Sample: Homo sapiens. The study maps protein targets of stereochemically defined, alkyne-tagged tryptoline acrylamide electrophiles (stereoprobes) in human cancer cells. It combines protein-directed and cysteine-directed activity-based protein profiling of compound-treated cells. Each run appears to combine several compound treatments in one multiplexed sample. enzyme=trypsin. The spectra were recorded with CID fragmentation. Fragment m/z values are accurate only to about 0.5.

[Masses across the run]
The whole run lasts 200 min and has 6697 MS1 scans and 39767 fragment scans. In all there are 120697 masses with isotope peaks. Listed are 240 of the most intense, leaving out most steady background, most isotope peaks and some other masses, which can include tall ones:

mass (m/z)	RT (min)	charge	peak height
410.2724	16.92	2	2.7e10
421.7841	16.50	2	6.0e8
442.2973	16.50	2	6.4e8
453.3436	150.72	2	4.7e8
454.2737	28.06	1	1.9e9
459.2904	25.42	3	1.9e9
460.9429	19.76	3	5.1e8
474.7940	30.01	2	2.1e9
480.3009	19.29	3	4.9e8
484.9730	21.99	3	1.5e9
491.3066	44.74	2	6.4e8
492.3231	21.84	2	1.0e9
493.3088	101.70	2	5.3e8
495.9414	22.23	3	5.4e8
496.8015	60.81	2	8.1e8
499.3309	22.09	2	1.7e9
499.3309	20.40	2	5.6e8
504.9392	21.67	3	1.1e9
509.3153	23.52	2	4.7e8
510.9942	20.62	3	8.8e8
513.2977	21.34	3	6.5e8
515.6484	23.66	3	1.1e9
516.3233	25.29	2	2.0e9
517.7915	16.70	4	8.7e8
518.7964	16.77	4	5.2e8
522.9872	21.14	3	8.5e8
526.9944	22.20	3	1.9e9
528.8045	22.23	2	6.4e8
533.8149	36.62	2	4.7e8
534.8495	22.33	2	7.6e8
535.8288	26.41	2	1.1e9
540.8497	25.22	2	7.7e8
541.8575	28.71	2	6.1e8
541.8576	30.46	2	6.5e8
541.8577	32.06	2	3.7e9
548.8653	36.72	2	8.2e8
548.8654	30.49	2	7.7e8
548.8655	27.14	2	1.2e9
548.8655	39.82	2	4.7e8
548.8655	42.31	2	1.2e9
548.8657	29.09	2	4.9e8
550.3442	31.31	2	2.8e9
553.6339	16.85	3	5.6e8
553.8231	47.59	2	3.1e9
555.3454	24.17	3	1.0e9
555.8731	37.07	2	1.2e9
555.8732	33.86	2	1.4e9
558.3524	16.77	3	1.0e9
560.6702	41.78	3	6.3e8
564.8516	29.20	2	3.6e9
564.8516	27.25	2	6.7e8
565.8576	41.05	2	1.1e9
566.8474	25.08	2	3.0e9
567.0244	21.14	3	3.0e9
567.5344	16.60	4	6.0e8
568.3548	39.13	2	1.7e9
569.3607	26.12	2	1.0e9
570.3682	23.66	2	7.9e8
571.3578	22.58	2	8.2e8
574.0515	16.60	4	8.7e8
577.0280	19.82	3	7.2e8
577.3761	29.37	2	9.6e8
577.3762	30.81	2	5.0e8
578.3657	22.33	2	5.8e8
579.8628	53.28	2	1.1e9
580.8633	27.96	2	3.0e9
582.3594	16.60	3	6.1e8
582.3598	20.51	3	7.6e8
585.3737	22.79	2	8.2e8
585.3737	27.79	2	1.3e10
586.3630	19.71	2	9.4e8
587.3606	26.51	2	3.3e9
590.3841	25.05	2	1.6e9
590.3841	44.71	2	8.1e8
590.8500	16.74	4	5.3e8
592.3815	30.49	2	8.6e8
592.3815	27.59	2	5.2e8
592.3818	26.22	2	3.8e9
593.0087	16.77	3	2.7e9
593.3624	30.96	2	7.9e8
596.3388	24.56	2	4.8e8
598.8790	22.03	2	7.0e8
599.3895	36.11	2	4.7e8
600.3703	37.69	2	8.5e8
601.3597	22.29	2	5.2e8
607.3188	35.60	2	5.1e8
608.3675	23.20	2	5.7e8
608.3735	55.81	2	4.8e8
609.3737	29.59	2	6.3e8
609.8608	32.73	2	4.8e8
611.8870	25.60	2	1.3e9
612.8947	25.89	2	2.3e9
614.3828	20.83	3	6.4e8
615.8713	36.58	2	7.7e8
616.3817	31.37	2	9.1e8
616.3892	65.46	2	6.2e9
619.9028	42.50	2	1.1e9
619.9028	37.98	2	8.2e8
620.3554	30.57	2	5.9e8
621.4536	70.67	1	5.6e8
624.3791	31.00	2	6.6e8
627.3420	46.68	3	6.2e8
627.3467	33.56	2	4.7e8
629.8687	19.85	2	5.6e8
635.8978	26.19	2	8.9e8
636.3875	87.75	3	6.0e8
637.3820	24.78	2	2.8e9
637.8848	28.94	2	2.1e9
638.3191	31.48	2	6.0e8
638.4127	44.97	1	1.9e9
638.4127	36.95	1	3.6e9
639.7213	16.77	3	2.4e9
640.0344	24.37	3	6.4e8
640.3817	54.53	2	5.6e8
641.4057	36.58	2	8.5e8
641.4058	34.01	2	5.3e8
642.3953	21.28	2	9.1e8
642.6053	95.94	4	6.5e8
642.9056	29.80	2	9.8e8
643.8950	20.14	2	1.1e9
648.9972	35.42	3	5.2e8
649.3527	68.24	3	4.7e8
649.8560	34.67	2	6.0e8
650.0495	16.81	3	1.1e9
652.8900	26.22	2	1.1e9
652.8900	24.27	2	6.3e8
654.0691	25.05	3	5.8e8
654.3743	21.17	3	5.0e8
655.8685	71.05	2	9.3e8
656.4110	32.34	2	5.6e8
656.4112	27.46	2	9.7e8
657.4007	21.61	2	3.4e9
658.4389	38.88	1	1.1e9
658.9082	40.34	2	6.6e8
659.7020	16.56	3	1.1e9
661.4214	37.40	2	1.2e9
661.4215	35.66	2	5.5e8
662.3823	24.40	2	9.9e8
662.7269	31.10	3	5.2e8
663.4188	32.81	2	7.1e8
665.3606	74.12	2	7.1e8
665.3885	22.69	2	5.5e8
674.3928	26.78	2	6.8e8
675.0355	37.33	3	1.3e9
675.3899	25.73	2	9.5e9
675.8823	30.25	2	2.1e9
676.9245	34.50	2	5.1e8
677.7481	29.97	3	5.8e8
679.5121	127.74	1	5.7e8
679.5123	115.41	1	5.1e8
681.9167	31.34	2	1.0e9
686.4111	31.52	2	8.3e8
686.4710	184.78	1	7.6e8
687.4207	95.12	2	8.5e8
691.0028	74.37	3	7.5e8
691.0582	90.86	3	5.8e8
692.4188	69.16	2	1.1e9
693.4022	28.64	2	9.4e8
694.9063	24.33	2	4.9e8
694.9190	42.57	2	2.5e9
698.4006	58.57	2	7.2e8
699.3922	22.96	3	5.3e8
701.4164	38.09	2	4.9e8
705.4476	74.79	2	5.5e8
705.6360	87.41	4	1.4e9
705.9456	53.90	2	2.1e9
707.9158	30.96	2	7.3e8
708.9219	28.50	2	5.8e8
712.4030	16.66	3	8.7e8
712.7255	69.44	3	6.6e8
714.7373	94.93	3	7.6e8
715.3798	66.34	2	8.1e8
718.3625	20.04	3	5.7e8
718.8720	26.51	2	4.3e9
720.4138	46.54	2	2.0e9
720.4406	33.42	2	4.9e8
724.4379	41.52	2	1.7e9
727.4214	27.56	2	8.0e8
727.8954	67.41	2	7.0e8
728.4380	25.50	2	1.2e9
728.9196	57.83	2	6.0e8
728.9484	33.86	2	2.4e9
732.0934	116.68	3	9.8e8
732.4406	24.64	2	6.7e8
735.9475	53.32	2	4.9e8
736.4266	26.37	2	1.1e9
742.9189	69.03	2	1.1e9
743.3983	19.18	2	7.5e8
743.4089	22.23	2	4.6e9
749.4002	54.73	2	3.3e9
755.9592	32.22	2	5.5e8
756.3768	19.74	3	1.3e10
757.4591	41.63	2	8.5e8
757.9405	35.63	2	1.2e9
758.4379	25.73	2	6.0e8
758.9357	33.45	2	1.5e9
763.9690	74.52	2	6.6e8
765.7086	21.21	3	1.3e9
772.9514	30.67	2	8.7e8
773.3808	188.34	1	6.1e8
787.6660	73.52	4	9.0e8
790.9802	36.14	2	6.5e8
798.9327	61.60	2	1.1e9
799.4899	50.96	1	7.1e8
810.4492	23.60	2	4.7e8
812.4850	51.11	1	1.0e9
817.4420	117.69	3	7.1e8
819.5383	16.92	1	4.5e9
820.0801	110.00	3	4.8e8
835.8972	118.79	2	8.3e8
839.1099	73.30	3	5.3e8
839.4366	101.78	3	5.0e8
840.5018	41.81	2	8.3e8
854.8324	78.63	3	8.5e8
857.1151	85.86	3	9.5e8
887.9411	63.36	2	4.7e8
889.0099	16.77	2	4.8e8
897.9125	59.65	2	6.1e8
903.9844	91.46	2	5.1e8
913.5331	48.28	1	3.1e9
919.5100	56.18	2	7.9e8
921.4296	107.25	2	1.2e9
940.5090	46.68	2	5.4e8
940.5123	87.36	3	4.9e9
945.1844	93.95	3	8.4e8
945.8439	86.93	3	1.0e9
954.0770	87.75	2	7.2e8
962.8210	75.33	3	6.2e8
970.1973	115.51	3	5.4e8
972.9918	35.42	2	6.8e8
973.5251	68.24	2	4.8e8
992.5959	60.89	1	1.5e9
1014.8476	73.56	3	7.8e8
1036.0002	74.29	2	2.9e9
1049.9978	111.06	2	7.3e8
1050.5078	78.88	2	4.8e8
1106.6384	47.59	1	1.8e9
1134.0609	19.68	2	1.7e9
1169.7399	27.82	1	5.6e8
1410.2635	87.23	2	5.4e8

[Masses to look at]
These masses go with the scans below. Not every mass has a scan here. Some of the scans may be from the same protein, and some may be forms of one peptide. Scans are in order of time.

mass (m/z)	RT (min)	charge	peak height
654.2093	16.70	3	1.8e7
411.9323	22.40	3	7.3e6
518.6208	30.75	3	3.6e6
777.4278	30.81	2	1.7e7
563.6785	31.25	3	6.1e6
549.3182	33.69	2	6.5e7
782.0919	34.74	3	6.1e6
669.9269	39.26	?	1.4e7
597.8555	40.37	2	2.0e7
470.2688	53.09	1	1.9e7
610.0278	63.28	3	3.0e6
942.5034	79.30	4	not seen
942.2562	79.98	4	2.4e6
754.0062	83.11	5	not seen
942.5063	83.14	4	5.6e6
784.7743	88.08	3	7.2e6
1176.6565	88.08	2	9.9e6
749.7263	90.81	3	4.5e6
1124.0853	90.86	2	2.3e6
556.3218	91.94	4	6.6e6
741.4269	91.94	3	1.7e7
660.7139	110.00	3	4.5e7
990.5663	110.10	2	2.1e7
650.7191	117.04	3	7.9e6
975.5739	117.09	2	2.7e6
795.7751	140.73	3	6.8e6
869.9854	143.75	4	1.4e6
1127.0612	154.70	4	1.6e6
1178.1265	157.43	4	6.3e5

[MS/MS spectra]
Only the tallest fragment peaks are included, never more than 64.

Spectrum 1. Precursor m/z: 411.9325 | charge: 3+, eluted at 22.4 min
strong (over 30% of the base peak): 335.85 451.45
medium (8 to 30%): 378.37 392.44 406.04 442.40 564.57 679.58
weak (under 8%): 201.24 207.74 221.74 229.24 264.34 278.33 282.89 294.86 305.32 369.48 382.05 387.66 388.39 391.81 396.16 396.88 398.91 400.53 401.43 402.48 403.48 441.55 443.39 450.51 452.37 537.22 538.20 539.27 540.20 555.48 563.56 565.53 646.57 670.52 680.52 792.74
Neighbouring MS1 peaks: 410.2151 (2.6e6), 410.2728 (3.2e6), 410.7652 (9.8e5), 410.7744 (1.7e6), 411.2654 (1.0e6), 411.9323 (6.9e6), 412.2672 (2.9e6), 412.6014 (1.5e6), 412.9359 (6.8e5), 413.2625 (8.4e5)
Interpreted peaks: 451.45 y1 +K(+304.21) | 564.57 y2 +I | 282.89 y2²⁺ | 388.39 y5²⁺ +GPG | 670.52 b5 | 335.85 b5²⁺ | 392.44 b6²⁺ +I | 442.40 b2-NH3 | 406.04 p-H2O³⁺ | 443.39 b2-NH3 13C | 452.37 y1 13C | 565.53 y2 13C
Best match: (+304.21)-GPGPGIK(+304.21)
Confidence: likely, 80%
Protein: Beta-galactoside alpha-2,6-sialyltransferase 1 (ST6GAL1, P15907), if the peptide is right

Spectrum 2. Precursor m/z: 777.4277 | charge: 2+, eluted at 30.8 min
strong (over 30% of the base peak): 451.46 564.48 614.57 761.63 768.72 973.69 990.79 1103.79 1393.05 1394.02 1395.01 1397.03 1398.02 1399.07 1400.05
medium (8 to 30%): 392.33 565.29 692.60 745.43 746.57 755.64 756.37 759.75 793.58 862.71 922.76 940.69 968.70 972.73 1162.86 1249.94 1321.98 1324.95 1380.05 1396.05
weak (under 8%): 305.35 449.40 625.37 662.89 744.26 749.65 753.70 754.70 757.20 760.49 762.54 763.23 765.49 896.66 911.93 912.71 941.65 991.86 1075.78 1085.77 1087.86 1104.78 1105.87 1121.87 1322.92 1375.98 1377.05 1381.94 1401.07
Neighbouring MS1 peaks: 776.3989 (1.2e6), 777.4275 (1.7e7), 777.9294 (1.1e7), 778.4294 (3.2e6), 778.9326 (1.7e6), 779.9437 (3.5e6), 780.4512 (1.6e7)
Interpreted peaks: 451.46 y1 +K(+304.21) | 614.57 y2 +Y | 761.63 y3 +F | 862.71 y4 +T | 990.79 y5 +Q | 1105.87 y6 +D | 1162.86 y7 +G | 392.33 b1 +(+304.21)-S | 449.40 b2 +G | 564.48 b3 +D | 692.60 b4 +Q | 793.58 b5 +T | 940.69 b6 +F | 1103.79 b7 +Y | 972.73 y5-H2O | 973.69 y5-NH3 | 1087.86 y6-H2O | 922.76 b6-H2O | 1085.77 b7-H2O | 912.71 a6 | 1075.78 a7 | 768.72 p-H2O²⁺ | 565.29 b3 13C | 762.54 y3 13C | 941.65 b6 13C | 991.86 y5 13C | 1104.78 b7 13C
Best match: (+304.21)-SGDQTFYK(+304.21)
Confidence: near certain, 99%
Protein: Programmed cell death protein 2-like (PDCD2L, Q9BRP1)

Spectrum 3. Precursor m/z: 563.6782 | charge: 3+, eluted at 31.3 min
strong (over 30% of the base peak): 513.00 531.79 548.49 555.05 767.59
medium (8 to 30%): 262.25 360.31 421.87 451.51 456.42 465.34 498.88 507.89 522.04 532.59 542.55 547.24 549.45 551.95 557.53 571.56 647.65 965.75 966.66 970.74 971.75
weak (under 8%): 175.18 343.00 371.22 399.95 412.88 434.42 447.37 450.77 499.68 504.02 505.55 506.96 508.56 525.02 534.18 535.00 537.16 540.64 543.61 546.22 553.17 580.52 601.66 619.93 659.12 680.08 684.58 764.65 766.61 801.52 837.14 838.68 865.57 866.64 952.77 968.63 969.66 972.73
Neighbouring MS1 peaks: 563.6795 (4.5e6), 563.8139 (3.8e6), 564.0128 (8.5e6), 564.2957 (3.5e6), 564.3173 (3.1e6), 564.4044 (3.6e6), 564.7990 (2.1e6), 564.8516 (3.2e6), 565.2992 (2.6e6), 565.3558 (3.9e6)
Interpreted peaks: 451.51 y1 +K(+304.21) | 548.49 y2 +P | 647.65 y3 +V | 547.24 b2 +(+304.21)-EL | 684.58 b3 +H | 421.87 b5²⁺ +GT | 465.34 b6²⁺ +S | 522.04 b7²⁺ +I | 571.56 b8²⁺ +V | 456.42 b6-H2O²⁺ | 513.00 b7-H2O²⁺ | 549.45 y2 13C
Best match: (+304.21)-ELHGTSIVPK(+304.21)
Confidence: near certain, 99%
Protein: Lysine-specific demethylase 2A (KDM2A, Q9Y2K7)

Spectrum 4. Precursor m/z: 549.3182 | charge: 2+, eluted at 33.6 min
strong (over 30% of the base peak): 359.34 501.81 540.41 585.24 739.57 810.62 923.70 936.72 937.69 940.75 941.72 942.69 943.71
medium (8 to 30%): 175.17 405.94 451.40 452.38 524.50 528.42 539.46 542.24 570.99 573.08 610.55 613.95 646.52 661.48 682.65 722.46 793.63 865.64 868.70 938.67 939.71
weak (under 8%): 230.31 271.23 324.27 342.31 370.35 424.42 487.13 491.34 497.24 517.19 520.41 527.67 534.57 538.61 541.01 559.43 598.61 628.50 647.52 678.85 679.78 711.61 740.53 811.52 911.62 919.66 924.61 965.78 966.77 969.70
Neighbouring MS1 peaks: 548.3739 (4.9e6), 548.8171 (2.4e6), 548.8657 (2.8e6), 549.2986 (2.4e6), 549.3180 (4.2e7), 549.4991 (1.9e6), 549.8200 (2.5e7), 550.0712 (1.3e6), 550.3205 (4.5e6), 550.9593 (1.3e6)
Interpreted peaks: 175.17 y1 +R | 359.34 y3 +AL | 559.43 y5 +AE | 646.52 y6 +S | 452.38 b1 +(+304.21)-F | 539.46 b2 +S | 610.55 b3 +A | 739.57 b4 +E | 810.62 b5 +A | 923.70 b6 +L | 342.31 y3-NH3 | 628.50 y6-H2O | 424.42 a1 | 711.61 a4 | 540.41 p-H2O²⁺ | 647.52 y6 13C | 740.53 b4 13C | 811.52 b5 13C | 924.61 b6 13C
Best match: (+304.21)-FSAEALR
Confidence: near certain, 98%
Protein: Beta-galactoside alpha-2,6-sialyltransferase 1 (ST6GAL1, P15907)

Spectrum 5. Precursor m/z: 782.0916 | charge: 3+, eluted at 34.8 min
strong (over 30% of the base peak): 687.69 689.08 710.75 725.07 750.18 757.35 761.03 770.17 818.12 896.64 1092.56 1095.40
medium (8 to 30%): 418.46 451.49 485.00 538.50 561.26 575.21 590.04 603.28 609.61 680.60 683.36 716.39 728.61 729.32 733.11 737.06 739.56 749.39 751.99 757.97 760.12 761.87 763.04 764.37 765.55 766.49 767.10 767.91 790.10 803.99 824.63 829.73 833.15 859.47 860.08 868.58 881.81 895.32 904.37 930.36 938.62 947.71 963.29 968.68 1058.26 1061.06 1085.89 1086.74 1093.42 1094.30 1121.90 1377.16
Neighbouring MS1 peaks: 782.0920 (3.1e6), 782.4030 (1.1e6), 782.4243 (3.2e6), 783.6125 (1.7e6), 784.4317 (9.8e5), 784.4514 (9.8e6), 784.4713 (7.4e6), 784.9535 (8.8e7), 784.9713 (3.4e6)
Interpreted peaks: 451.49 y1 +K(+304.21) | 538.50 y2 +S | 609.61 y3 +A | 710.75 y4 +T | 896.64 y5 +W | 1121.90 y8 +PGA | 590.04 y9²⁺ +G | 1377.16 y11 +PT | 689.08 y11²⁺ | 761.03 y13²⁺ +GS | 829.73 y14²⁺ +H | 963.29 y17²⁺ +APV | 687.69 b4 | 824.63 b5 +H | 881.81 b6 +G | 968.68 b7 +S | 725.07 b13²⁺ | 818.12 b14²⁺ +W | 868.58 b15²⁺ +T | 904.37 b16²⁺ +A | 947.71 b17²⁺ +S | 575.21 b9-H2O²⁺ | 895.32 b16-H2O²⁺
Best match: (+304.21)-DAPVHGSPTGPGAWTASK(+304.21)
Confidence: near certain, 99%
Protein: Programmed cell death protein 2-like (PDCD2L, Q9BRP1)

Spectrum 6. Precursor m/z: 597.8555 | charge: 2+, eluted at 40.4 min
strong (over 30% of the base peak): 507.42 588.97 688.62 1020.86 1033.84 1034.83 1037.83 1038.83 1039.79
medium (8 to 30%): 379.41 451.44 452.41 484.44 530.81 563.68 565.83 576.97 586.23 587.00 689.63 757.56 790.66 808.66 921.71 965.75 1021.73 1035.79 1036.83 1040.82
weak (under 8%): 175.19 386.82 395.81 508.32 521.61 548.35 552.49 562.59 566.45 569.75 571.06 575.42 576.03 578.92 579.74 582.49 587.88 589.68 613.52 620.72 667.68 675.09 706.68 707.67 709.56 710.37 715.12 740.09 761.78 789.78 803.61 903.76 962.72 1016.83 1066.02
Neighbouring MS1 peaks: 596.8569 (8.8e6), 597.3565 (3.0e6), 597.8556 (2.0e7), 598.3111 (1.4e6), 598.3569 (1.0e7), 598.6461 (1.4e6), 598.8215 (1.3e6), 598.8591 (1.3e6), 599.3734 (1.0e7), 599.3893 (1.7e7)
Interpreted peaks: 175.19 y1 +R | 575.42 y5 | 688.62 y6 +L | 803.61 y7 +D | 507.42 b2 +(+304.21)-SD | 707.67 b4 +LS | 808.66 b5 +T | 921.71 b6 +L | 1020.86 b7 +V | 790.66 b5-H2O | 903.76 b6-H2O | 588.97 p-H2O²⁺ | 508.32 b2 13C | 689.63 y6 13C | 1021.73 b7 13C
Best match: (+304.21)-SDLSTLVR
Confidence: near certain, 99%
Protein: S-phase kinase-associated protein 2 (SKP2, Q13309)

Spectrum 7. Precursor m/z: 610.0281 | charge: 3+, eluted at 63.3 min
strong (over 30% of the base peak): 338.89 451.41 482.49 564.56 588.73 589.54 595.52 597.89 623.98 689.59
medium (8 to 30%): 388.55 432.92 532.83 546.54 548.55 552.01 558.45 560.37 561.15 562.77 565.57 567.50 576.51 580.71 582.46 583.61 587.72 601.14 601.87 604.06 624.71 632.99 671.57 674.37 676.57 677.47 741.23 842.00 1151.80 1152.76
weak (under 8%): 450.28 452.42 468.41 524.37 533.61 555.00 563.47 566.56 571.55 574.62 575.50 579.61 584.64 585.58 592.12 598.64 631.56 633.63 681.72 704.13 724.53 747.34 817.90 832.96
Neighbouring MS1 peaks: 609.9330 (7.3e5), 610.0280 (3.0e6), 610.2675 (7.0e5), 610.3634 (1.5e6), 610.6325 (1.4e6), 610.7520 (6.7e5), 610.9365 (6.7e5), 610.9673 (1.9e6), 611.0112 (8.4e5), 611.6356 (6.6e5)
Interpreted peaks: 451.41 y1 +K(+304.21) | 564.56 y2 +L | 432.92 b5²⁺ | 482.49 b6²⁺ +V | 532.83 b7²⁺ +T | 576.51 b8²⁺ +S | 632.99 b9²⁺ +L | 689.59 b10²⁺ +L | 567.50 b8-H2O²⁺ | 623.98 b9-H2O²⁺ | 452.42 y1 13C | 565.57 y2 13C
Best match: (+304.21)-ESTQNVTSLLK(+304.21)
Confidence: near certain, 99%
Protein: Sorting nexin-29 (SNX29, Q8TEQ0)

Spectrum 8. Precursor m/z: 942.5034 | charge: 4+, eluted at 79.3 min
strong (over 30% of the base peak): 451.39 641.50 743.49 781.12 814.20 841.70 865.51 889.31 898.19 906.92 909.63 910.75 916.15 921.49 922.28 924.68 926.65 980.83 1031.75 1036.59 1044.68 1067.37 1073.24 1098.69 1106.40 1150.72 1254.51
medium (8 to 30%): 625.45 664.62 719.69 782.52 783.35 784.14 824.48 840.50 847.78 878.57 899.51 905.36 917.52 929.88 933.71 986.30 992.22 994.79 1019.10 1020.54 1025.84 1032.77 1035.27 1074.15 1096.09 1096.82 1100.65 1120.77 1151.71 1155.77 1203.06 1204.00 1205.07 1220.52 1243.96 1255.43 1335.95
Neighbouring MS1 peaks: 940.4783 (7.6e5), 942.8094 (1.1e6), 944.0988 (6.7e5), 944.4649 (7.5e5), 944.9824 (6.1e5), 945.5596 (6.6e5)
Interpreted peaks: 451.39 y1 +K(+304.21) | 664.62 y3 +NV | 1044.68 y16²⁺ | 1243.96 y20²⁺ | 909.63 b3 +(+304.21)-K(+304.21)DG | 641.50 b6²⁺ +QML | 840.50 b10²⁺ | 719.69 b14³⁺ | 781.12 b16³⁺ +AL | 1220.52 b17²⁺ +V | 847.78 b18³⁺ +T | 1106.40 b25³⁺ | 1020.54 b4-NH3 | 824.48 a2
Best match: (+304.21)-K(+304.21)DGQMLPGEDEPLHALVTAN(+0.98)TM(+15.99)ENVK(+304.21)
Confidence: long shot, 20%
Not ruled out: (+304.21)-K(+304.21)DGQ(+0.98)MLPGEDEPLHALVTANTM(+15.99)ENVK(+304.21), long shot, 10%; (+304.21)-K(+304.21)DGQMLPGEDEPLH(+15.99)ALVTAN(+0.98)TMENVK(+304.21), long shot, 5%; (+304.21)-K(+304.21)DGQMLPGEDEPLHALVTANTM(+15.99)EN(+0.98)VK(+304.21), long shot, 5%
The peaks do not settle the modification site.
Protein: Splicing factor 1 (SF1, Q15637), if the peptide is right

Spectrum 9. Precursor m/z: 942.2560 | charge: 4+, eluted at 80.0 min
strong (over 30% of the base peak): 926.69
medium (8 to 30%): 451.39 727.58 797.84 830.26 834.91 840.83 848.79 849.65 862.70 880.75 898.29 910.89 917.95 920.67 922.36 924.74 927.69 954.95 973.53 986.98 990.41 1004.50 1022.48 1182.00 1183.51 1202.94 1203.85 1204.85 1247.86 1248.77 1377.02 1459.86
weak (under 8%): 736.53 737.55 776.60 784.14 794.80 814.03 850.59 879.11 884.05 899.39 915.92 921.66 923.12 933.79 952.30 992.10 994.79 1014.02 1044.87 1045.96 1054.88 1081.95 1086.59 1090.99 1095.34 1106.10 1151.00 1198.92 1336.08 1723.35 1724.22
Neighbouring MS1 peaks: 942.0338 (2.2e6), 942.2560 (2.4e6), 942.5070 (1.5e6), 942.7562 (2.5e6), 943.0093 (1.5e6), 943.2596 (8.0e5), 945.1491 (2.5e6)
Interpreted peaks: 451.39 y1 +K(+304.21) | 794.80 y8²⁺ | 830.26 y9²⁺ +A | 880.75 y10²⁺ +T | 986.98 y12²⁺ +LV | 1022.48 y13²⁺ +A | 1090.99 y14²⁺ +H | 797.84 y16³⁺ +PL | 840.83 y17³⁺ +E | 879.11 y18³⁺ +D | 973.53 y21³⁺ +PGE | 736.53 b4 | 849.65 b5 +L | 1247.86 b9 | 1377.02 b10 +E | 862.70 b13²⁺ +PLH | 898.29 b14²⁺ +A | 954.95 b15²⁺ +L | 1004.50 b16²⁺ +V | 1336.08 b22²⁺ | 1045.96 b17-H2O²⁺ | 850.59 b5 13C | 1248.77 b9 13C
Best match: (+304.21)-DGQMLPGEDEPLHALVTANTM(+15.99)ENVK(+304.21)K(+304.21)
Confidence: near certain, 99%
Protein: Splicing factor 1 (SF1, Q15637)

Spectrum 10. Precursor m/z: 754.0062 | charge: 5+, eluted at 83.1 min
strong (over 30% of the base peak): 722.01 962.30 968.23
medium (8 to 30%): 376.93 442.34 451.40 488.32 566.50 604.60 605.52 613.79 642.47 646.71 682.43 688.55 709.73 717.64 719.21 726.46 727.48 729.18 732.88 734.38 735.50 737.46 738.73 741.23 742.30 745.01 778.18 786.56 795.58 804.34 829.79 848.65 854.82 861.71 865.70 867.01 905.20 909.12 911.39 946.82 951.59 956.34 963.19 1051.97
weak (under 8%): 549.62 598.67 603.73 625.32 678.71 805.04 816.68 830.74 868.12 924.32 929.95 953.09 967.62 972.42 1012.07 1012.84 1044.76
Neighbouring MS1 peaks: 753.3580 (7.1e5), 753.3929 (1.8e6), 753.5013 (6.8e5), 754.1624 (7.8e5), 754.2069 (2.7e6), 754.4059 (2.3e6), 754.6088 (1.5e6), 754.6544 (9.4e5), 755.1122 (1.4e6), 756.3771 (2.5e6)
Interpreted peaks: 451.40 y1 +K(+304.21) | 968.23 y21³⁺ | 605.52 b3 +(+304.21)-DGQ | 1012.07 b16²⁺ | 734.38 b4-H2O | 861.71 b13-H2O²⁺ | 865.70 b5 or y2-H2O
Best match: (+304.21)-DGQM(+15.99)LPGEDEPLHALVTANTMENVK(+304.21)K(+304.21)
Confidence: toss-up, 60%
Not ruled out: (+304.21)-DGQMLPGEDEPLHALVTANTM(+15.99)ENVK(+304.21)K(+304.21), long shot, 30%
The peaks do not settle the modification site.
Protein: Splicing factor 1 (SF1, Q15637)

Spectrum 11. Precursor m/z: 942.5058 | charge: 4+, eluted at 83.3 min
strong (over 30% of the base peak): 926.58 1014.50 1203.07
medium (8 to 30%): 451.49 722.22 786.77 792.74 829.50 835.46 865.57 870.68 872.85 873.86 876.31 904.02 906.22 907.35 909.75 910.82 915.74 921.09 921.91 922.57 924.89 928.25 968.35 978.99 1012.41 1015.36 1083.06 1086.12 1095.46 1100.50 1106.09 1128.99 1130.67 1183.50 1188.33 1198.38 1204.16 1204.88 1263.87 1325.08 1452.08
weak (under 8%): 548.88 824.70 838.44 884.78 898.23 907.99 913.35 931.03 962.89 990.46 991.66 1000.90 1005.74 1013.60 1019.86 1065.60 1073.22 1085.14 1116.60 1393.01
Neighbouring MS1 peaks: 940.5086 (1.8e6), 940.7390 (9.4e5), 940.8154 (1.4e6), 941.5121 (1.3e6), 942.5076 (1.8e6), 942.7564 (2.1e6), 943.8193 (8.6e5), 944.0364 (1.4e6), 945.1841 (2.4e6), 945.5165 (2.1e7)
Interpreted peaks: 451.49 y1 +K(+304.21) | 548.88 y4²⁺ +NVK(+304.21) | 922.57 y11²⁺ | 1014.50 y13²⁺ +AL | 1083.06 y14²⁺ +H | 1188.33 y16²⁺ +PL | 792.74 y16³⁺ | 1452.08 y21²⁺ | 968.35 y21³⁺ | 1116.60 y25³⁺ | 870.68 b13²⁺ | 906.22 b14²⁺ +A | 1012.41 b16²⁺ +LV | 1393.01 b23²⁺ | 865.57 b5 or y2-H2O | 1130.67 y15-H2O²⁺ or b8-H2O
Best match: (+304.21)-DGQM(+15.99)LPGEDEPLHALVTAN(+0.98)TMENVK(+304.21)K(+304.21)
Confidence: toss-up, 55%
Not ruled out: (+304.21)-DGQM(+15.99)LPGEDEPLHALVTANTMEN(+0.98)VK(+304.21)K(+304.21), long shot, 20%; (+304.21)-DGQM(+15.99)LPGEDEPLHALVTANTMENVK(+304.21)K(+304.21) at M+1, long shot, 5%; (+304.21)-DGQMLP(+15.99)GEDEPLHALVTAN(+0.98)TMENVK(+304.21)K(+304.21), long shot, 5%
Protein: Splicing factor 1 (SF1, Q15637)

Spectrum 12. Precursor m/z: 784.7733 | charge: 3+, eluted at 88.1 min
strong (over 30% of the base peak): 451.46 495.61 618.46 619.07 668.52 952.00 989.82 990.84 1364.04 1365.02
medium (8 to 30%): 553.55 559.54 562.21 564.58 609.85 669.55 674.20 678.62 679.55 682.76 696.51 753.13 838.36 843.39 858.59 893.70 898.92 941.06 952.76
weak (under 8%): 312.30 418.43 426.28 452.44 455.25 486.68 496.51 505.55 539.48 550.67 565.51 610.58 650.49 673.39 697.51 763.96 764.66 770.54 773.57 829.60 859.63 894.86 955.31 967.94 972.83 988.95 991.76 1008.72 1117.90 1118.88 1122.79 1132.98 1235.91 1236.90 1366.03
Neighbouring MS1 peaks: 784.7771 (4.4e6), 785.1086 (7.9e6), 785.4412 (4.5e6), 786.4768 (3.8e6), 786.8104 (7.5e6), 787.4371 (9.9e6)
Interpreted peaks: 451.46 y1 +K(+304.21) | 564.58 y2 +L | 678.62 y3 +N | 989.82 y6 +PDV | 495.61 y6²⁺ | 1117.90 y7 +Q | 559.54 y7²⁺ | 843.39 y12²⁺ | 418.43 b1 +(+304.21)-L | 505.55 b2 +S | 668.52 b3 +Y | 893.70 b5 +PQ | 1008.72 b6 +D | 1122.79 b7 +N | 562.21 b7²⁺ | 1235.91 b8 +L | 618.46 b8²⁺ | 1364.04 b9 +Q | 682.76 b9²⁺ | 838.36 b12²⁺ +PDV | 952.00 b14²⁺ +NL | 650.49 b3-H2O | 452.44 y1 13C | 565.51 y2 13C | 669.55 b3 13C | 679.55 y3 13C | 894.86 b5 13C | 990.84 y6 13C | 1118.88 y7 13C | 1236.90 b8 13C | 1365.02 b9 13C
Best match: (+304.21)-LSYPQDNLQPDVNLK(+304.21)
Confidence: near certain, 99%
Protein: Flap endonuclease GEN homolog 1 (GEN1, Q17RS7)

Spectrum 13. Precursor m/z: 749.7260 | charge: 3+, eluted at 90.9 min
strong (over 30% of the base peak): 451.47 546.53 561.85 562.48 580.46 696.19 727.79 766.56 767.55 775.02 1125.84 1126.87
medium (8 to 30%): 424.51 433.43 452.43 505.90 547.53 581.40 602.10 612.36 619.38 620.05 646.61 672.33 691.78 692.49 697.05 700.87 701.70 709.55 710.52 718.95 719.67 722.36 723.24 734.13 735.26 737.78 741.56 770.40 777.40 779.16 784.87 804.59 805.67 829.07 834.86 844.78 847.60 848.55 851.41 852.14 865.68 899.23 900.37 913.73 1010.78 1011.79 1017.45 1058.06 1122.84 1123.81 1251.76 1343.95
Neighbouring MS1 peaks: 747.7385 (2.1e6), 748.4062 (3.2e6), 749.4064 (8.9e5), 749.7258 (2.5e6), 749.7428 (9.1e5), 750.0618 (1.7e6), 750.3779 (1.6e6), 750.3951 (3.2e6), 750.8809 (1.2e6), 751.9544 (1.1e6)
Interpreted peaks: 451.47 y1 +K(+304.21) | 580.46 y2 +E | 709.55 y3 +E | 766.56 y4 +G | 865.68 y5 +V | 1122.84 y7 +PC(+57.02) | 561.85 y7²⁺ | 619.38 y8²⁺ +D | 546.53 b3 +(+304.21)-AGL | 847.60 b6 +PGF | 1010.78 b7 +Y | 505.90 b7²⁺ | 1125.84 b8 +D | 741.56 b11²⁺ +PC(+57.02)V | 834.86 b13²⁺ +GE | 899.23 b14²⁺ or y13-H2O²⁺ | 452.43 y1 13C | 547.53 b3 13C | 581.40 y2 13C | 767.55 y4 13C | 1011.79 b7 13C | 1123.81 y7 13C | 1126.87 b8 13C
Best match: (+304.21)-AGLPGFYDPC(+57.02)VGEEK(+304.21)
Confidence: near certain, 99%
Protein: DnaJ homolog subfamily C member 11 (DNAJC11, Q9NVH1)

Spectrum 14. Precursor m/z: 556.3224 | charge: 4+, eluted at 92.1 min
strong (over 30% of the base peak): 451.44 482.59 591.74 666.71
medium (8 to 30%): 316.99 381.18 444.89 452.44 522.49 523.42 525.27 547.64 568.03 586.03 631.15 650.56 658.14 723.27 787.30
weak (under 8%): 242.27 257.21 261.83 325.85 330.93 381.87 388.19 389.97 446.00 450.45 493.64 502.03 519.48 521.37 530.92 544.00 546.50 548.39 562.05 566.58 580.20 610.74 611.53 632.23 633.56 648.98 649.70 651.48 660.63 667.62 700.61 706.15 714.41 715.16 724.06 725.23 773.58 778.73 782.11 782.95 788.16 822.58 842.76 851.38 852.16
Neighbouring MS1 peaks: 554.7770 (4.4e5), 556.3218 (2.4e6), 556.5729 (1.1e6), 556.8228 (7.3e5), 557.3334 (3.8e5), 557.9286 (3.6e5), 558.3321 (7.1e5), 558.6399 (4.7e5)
Interpreted peaks: 451.44 y1 +K(+304.21) | 522.49 y2 +A | 650.56 y3 +Q | 782.11 y11²⁺ | 547.64 b2 +NK(+304.21) | 566.58 b7²⁺ | 631.15 b8²⁺ +E | 666.71 b9²⁺ +A | 723.27 b10²⁺ +L | 787.30 b11²⁺ +Q | 519.48 a2 | 452.44 y1 13C | 523.42 y2 13C | 651.48 y3 13C
Best match: NK(+304.21)LNDLEEALQQAK(+304.21)
Confidence: near certain, 99%
Protein: Keratin, type II cytoskeletal 2 epidermal (KRT2, P35908) (or a close relative), a common contaminant

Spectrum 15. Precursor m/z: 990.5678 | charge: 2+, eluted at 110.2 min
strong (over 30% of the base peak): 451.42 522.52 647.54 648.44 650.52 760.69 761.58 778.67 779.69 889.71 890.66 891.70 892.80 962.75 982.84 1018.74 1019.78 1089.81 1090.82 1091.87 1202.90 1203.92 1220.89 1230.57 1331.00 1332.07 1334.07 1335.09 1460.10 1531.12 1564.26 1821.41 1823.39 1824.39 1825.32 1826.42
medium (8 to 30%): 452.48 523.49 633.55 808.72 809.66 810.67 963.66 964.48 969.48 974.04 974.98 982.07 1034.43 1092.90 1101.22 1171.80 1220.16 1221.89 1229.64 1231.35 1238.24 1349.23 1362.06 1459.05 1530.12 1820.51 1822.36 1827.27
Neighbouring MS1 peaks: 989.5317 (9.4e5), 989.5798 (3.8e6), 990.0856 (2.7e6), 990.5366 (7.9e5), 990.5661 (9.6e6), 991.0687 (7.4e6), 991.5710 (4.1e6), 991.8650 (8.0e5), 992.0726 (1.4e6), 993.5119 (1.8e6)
Against scan 14, this peptide measures about 242.14 Da lighter. The peaks in common include scan 14's y1, y2 and y3.
Interpreted peaks: 451.42 y1 +K(+304.21) | 522.52 y2 +A | 650.52 y3 +Q | 778.67 y4 +Q | 891.70 y5 +L | 962.75 y6 +A | 1220.89 y8 +EE | 1334.07 y9 +L | 647.54 b3 +(+304.21)-LND | 889.71 b5 +LE | 1018.74 b6 +E | 1089.81 b7 +A | 1202.90 b8 +L | 1331.00 b9 +Q | 1459.05 b10 +Q | 1530.12 b11 +A | 633.55 y3-NH3 | 760.69 b4 or y4-H2O | 452.48 y1 13C | 523.49 y2 13C | 648.44 b3 13C | 963.66 y6 13C | 1221.89 y8 13C
Best match: (+304.21)-LNDLEEALQQAK(+304.21)
Confidence: near certain, 99%
Protein: Keratin, type II cytoskeletal 2 epidermal (KRT2, P35908) (or a close relative), a common contaminant

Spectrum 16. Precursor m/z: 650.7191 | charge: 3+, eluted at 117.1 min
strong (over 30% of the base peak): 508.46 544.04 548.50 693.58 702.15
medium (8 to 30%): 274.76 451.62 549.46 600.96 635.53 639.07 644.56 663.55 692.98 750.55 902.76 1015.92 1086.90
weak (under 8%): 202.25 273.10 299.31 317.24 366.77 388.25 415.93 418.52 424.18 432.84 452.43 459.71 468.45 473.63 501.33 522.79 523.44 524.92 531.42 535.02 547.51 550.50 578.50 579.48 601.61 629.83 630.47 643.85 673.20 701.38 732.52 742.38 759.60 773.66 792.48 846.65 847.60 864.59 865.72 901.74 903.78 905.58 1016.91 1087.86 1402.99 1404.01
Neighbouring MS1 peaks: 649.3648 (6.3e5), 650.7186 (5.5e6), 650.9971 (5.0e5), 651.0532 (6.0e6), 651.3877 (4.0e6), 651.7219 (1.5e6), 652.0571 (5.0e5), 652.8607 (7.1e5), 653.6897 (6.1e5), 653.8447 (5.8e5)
Interpreted peaks: 451.62 y1 +K(+304.21) | 548.50 y2 +P | 274.76 y2²⁺ | 663.55 y3 +D | 750.55 y4 +S | 864.59 y5 +N | 432.84 y5²⁺ | 468.45 y6²⁺ +A | 418.52 b1 +(+304.21)-I | 773.66 b4 +LLE | 902.76 b5 +E | 1015.92 b6 +L | 508.46 b6²⁺ | 1086.90 b7 +A | 544.04 b7²⁺ | 600.96 b8²⁺ +N | 1402.99 b10 +SD | 702.15 b10²⁺ | 732.52 y4-H2O | 846.65 y5-H2O | 847.60 y5-NH3 | 635.53 b9-H2O²⁺ | 692.98 b10-H2O²⁺ | 644.56 b3 or b9²⁺ | 452.43 y1 13C | 549.46 y2 13C | 865.72 y5 13C | 903.78 b5 13C | 1016.91 b6 13C | 1087.86 b7 13C | 1404.01 b10 13C
Best match: (+304.21)-ILLEELANSDPK(+304.21)
Confidence: near certain, 99%
Protein: Lysine-specific demethylase 2A (KDM2A, Q9Y2K7)

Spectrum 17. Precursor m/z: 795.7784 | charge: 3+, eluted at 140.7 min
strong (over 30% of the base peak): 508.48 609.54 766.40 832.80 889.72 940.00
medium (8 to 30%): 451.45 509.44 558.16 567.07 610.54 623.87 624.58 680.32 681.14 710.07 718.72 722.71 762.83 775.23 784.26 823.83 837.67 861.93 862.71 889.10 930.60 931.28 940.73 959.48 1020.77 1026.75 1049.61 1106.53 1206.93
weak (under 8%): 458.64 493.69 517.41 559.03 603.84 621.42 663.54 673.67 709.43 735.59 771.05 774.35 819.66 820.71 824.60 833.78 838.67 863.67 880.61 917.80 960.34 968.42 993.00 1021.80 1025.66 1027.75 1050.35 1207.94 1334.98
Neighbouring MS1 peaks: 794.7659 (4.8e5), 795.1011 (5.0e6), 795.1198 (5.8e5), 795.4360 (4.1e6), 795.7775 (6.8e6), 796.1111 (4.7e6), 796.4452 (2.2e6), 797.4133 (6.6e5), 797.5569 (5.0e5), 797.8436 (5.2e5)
Interpreted peaks: 451.45 y1 +K(+304.21) | 508.48 y2 +G | 609.54 y3 +T | 722.71 y4 +L | 837.67 y5 +D | 1020.77 b7 | 718.72 b10²⁺ +WQT | 775.23 b11²⁺ +L | 832.80 b12²⁺ +D | 889.10 b13²⁺ +L | 819.66 y5-H2O | 766.40 b11-H2O²⁺ | 930.60 b14-H2O²⁺ | 663.54 a4 | 509.44 y2 13C | 610.54 y3 13C | 838.67 y5 13C | 1021.80 b7 13C
Best match: (+304.21)-LASDESLWQTLDLTGK(+304.21)
Confidence: near certain, 99%
Protein: S-phase kinase-associated protein 2 (SKP2, Q13309)

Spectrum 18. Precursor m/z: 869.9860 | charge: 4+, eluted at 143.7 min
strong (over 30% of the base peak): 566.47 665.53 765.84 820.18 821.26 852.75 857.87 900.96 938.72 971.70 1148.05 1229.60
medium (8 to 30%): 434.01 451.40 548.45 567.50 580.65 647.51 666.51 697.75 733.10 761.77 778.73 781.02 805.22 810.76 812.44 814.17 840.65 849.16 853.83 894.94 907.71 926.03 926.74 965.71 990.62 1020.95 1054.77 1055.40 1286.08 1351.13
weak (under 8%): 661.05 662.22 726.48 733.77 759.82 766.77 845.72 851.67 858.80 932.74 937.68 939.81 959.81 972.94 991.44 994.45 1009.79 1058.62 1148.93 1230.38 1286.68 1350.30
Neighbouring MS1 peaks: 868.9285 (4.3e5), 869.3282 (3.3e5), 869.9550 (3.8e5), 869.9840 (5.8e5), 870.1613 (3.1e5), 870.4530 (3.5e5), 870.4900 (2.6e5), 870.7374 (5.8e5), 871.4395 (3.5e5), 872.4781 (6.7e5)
Interpreted peaks: 451.40 y1 +K(+304.21) | 566.47 y2 +D | 665.53 y3 +V | 778.73 y4 +I | 907.71 y5 +E | 1020.95 y6 +L | 814.17 y10²⁺ | 434.01 b2²⁺ +(+304.21)-K(+304.21)E | 580.65 b5²⁺ +PPV | 662.22 b6²⁺ +Y | 697.75 b7²⁺ +A | 733.10 b8²⁺ +A | 761.77 b9²⁺ +G | 805.22 b10²⁺ +S | 990.62 b13²⁺ +LEE | 1054.77 b14²⁺ +Q | 1148.05 b15²⁺ +W | 1229.60 b16²⁺ +Y | 1286.08 b17²⁺ +L | 1350.30 b18²⁺ +E | 548.45 y2-H2O | 647.51 y3-H2O | 852.75 b11-H2O²⁺ | 926.03 b12²⁺ or y12-H2O²⁺ | 567.50 y2 13C | 666.51 y3 13C
Best match: (+304.21)-K(+304.21)EPPVYAAGSLEEQWYLEIVDK(+304.21)
Confidence: near certain, 99%
Protein: Zinc finger protein 512 (ZNF512, Q96ME7)

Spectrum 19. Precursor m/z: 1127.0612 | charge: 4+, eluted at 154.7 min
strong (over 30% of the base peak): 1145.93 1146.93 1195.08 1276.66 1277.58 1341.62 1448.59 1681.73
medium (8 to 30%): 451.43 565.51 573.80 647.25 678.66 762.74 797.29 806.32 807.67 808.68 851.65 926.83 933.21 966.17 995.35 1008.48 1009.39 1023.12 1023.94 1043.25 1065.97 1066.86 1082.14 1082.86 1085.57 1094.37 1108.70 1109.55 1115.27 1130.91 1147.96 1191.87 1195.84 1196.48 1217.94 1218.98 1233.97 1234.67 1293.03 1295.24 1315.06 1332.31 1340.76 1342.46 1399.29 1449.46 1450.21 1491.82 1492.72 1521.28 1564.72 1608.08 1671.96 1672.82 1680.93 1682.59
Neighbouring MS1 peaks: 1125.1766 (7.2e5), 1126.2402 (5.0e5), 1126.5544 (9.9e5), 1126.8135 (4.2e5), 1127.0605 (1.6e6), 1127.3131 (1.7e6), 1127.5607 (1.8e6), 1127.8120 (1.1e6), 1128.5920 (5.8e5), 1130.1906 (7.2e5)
Interpreted peaks: 451.43 y1 +K(+304.21) | 565.51 y2 +N | 678.66 y3 +I | 807.67 y4 +E | 1145.93 y7 +PQI | 1293.03 y8 +F | 647.25 y8²⁺ | 806.32 y12²⁺ | 1130.91 b18²⁺ | 1195.08 b19²⁺ +E | 1276.66 b20²⁺ +Y | 1341.62 b21²⁺ +E | 1448.59 b23²⁺ +DV | 1491.82 b24²⁺ +S | 1680.93 b28²⁺ | 1332.31 b21-H2O²⁺ | 1671.96 b28-H2O²⁺ | 762.74 b5 or y11²⁺ | 808.68 y4 13C | 1146.93 y7 13C
Best match: (+304.21)-GTISVGVDATDLFDR(+0.98)YDEEYEDVSGSSFPQIEINK(+304.21)
Confidence: toss-up, 55%
Not ruled out: (+304.21)-GTISVGVDATDLFDRYDEEYEDVSGSSFPQIEINK(+304.21) at M+1, long shot, 10%
A deamidated peptide is hard to tell from a heavier isotope of the unmodified one.
Protein: DnaJ homolog subfamily C member 11 (DNAJC11, Q9NVH1), if the peptide is right

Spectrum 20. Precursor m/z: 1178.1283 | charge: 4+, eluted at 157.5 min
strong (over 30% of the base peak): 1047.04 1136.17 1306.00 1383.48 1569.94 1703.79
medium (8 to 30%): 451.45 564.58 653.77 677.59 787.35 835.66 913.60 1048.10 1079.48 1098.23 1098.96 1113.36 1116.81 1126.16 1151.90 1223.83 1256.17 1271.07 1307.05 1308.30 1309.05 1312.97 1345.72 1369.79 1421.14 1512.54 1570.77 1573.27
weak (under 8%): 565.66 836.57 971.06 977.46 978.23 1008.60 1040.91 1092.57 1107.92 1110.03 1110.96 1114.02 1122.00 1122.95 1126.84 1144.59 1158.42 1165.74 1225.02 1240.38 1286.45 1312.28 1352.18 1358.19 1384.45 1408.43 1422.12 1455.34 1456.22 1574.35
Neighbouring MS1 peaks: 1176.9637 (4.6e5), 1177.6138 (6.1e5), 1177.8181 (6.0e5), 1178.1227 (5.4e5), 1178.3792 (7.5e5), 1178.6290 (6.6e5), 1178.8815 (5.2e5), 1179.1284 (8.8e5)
Interpreted peaks: 451.45 y1 +K(+304.21) | 564.58 y2 +L | 677.59 y3 +I | 1122.00 y7 | 1306.00 y9 +PS | 653.77 y9²⁺ | 1573.27 y12 +PGL | 787.35 y12²⁺ | 835.66 b9²⁺ | 913.60 b18³⁺ | 1455.34 b20²⁺ +GD | 1098.23 b24³⁺ | 1122.95 y7 13C | 1307.05 y9 13C | 1574.35 y12 13C
Best match: (+304.21)-FLELGK(+304.21)EEDFHPELESLDGDLDPGLPSTEDVILK(+304.21)
Confidence: very likely, 90%
Protein: ARF GTPase-activating protein GIT1 (GIT1, Q9Y2X7)

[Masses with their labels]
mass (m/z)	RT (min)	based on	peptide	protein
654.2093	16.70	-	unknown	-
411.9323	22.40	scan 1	(+304.21)-GPGPGIK(+304.21) (uncertain)	ST6GAL1, if the peptide is right
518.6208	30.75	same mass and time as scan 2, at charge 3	(+304.21)-SGDQTFYK(+304.21)	PDCD2L
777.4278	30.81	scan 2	(+304.21)-SGDQTFYK(+304.21)	PDCD2L
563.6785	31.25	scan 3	(+304.21)-ELHGTSIVPK(+304.21)	KDM2A
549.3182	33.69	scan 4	(+304.21)-FSAEALR	ST6GAL1
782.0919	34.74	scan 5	(+304.21)-DAPVHGSPTGPGAWTASK(+304.21)	PDCD2L
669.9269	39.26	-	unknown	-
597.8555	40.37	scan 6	(+304.21)-SDLSTLVR	SKP2
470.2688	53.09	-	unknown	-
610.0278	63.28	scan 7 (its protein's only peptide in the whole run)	(+304.21)-ESTQNVTSLLK(+304.21)	SNX29 (rests on one peptide)
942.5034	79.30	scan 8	(+304.21)-K(+304.21)DGQMLPGEDEPLHALVTAN(+0.98)TM(+15.99)ENVK(+304.21) (only a guess)	SF1, if the peptide is right
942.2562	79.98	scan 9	(+304.21)-DGQMLPGEDEPLHALVTANTM(+15.99)ENVK(+304.21)K(+304.21)	SF1
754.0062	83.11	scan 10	(+304.21)-DGQM(+15.99)LPGEDEPLHALVTANTMENVK(+304.21)K(+304.21) (site uncertain)	SF1
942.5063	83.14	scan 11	(+304.21)-DGQM(+15.99)LPGEDEPLHALVTAN(+0.98)TMENVK(+304.21)K(+304.21) (modification uncertain)	SF1
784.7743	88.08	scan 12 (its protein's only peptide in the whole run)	(+304.21)-LSYPQDNLQPDVNLK(+304.21)	GEN1 (rests on one peptide)
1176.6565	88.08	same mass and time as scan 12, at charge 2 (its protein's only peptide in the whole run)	(+304.21)-LSYPQDNLQPDVNLK(+304.21)	GEN1 (rests on one peptide)
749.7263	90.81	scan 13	(+304.21)-AGLPGFYDPC(+57.02)VGEEK(+304.21)	DNAJC11
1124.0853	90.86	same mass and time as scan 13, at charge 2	(+304.21)-AGLPGFYDPC(+57.02)VGEEK(+304.21)	DNAJC11
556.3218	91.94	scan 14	NK(+304.21)LNDLEEALQQAK(+304.21)	KRT2 (or a close relative), a contaminant
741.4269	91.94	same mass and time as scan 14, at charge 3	NK(+304.21)LNDLEEALQQAK(+304.21)	KRT2 (or a close relative), a contaminant
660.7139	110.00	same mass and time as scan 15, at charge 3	(+304.21)-LNDLEEALQQAK(+304.21)	KRT2 (or a close relative), a contaminant
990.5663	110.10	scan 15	(+304.21)-LNDLEEALQQAK(+304.21)	KRT2 (or a close relative), a contaminant
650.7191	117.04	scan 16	(+304.21)-ILLEELANSDPK(+304.21)	KDM2A
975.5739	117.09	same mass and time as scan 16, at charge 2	(+304.21)-ILLEELANSDPK(+304.21)	KDM2A
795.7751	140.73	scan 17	(+304.21)-LASDESLWQTLDLTGK(+304.21)	SKP2
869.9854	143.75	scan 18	(+304.21)-K(+304.21)EPPVYAAGSLEEQWYLEIVDK(+304.21)	ZNF512
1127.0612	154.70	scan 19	(+304.21)-GTISVGVDATDLFDR(+0.98)YDEEYEDVSGSSFPQIEINK(+304.21) (uncertain)	DNAJC11, if the peptide is right
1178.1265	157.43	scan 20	(+304.21)-FLELGK(+304.21)EEDFHPELESLDGDLDPGLPSTEDVILK(+304.21)	GIT1

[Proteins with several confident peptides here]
- Scans 2 and 5: 2 peptides of Programmed cell death protein 2-like (PDCD2L, Q9BRP1). These scans cover residues 14-31 and 245-252 of its 358 residues.
- Scans 3 and 16: 2 peptides of Lysine-specific demethylase 2A (KDM2A, Q9Y2K7). These scans cover residues 494-505 and 809-818 of its 1162 residues.
- Scans 6 and 17: 2 peptides of S-phase kinase-associated protein 2 (SKP2, Q13309). These scans cover residues 130-145 and 300-307 of its 424 residues.
- Scans 14 and 15: 2 peptides of Keratin, type II cytoskeletal 2 epidermal (KRT2, P35908), a common contaminant. These scans cover residues 440-453 of its 639 residues.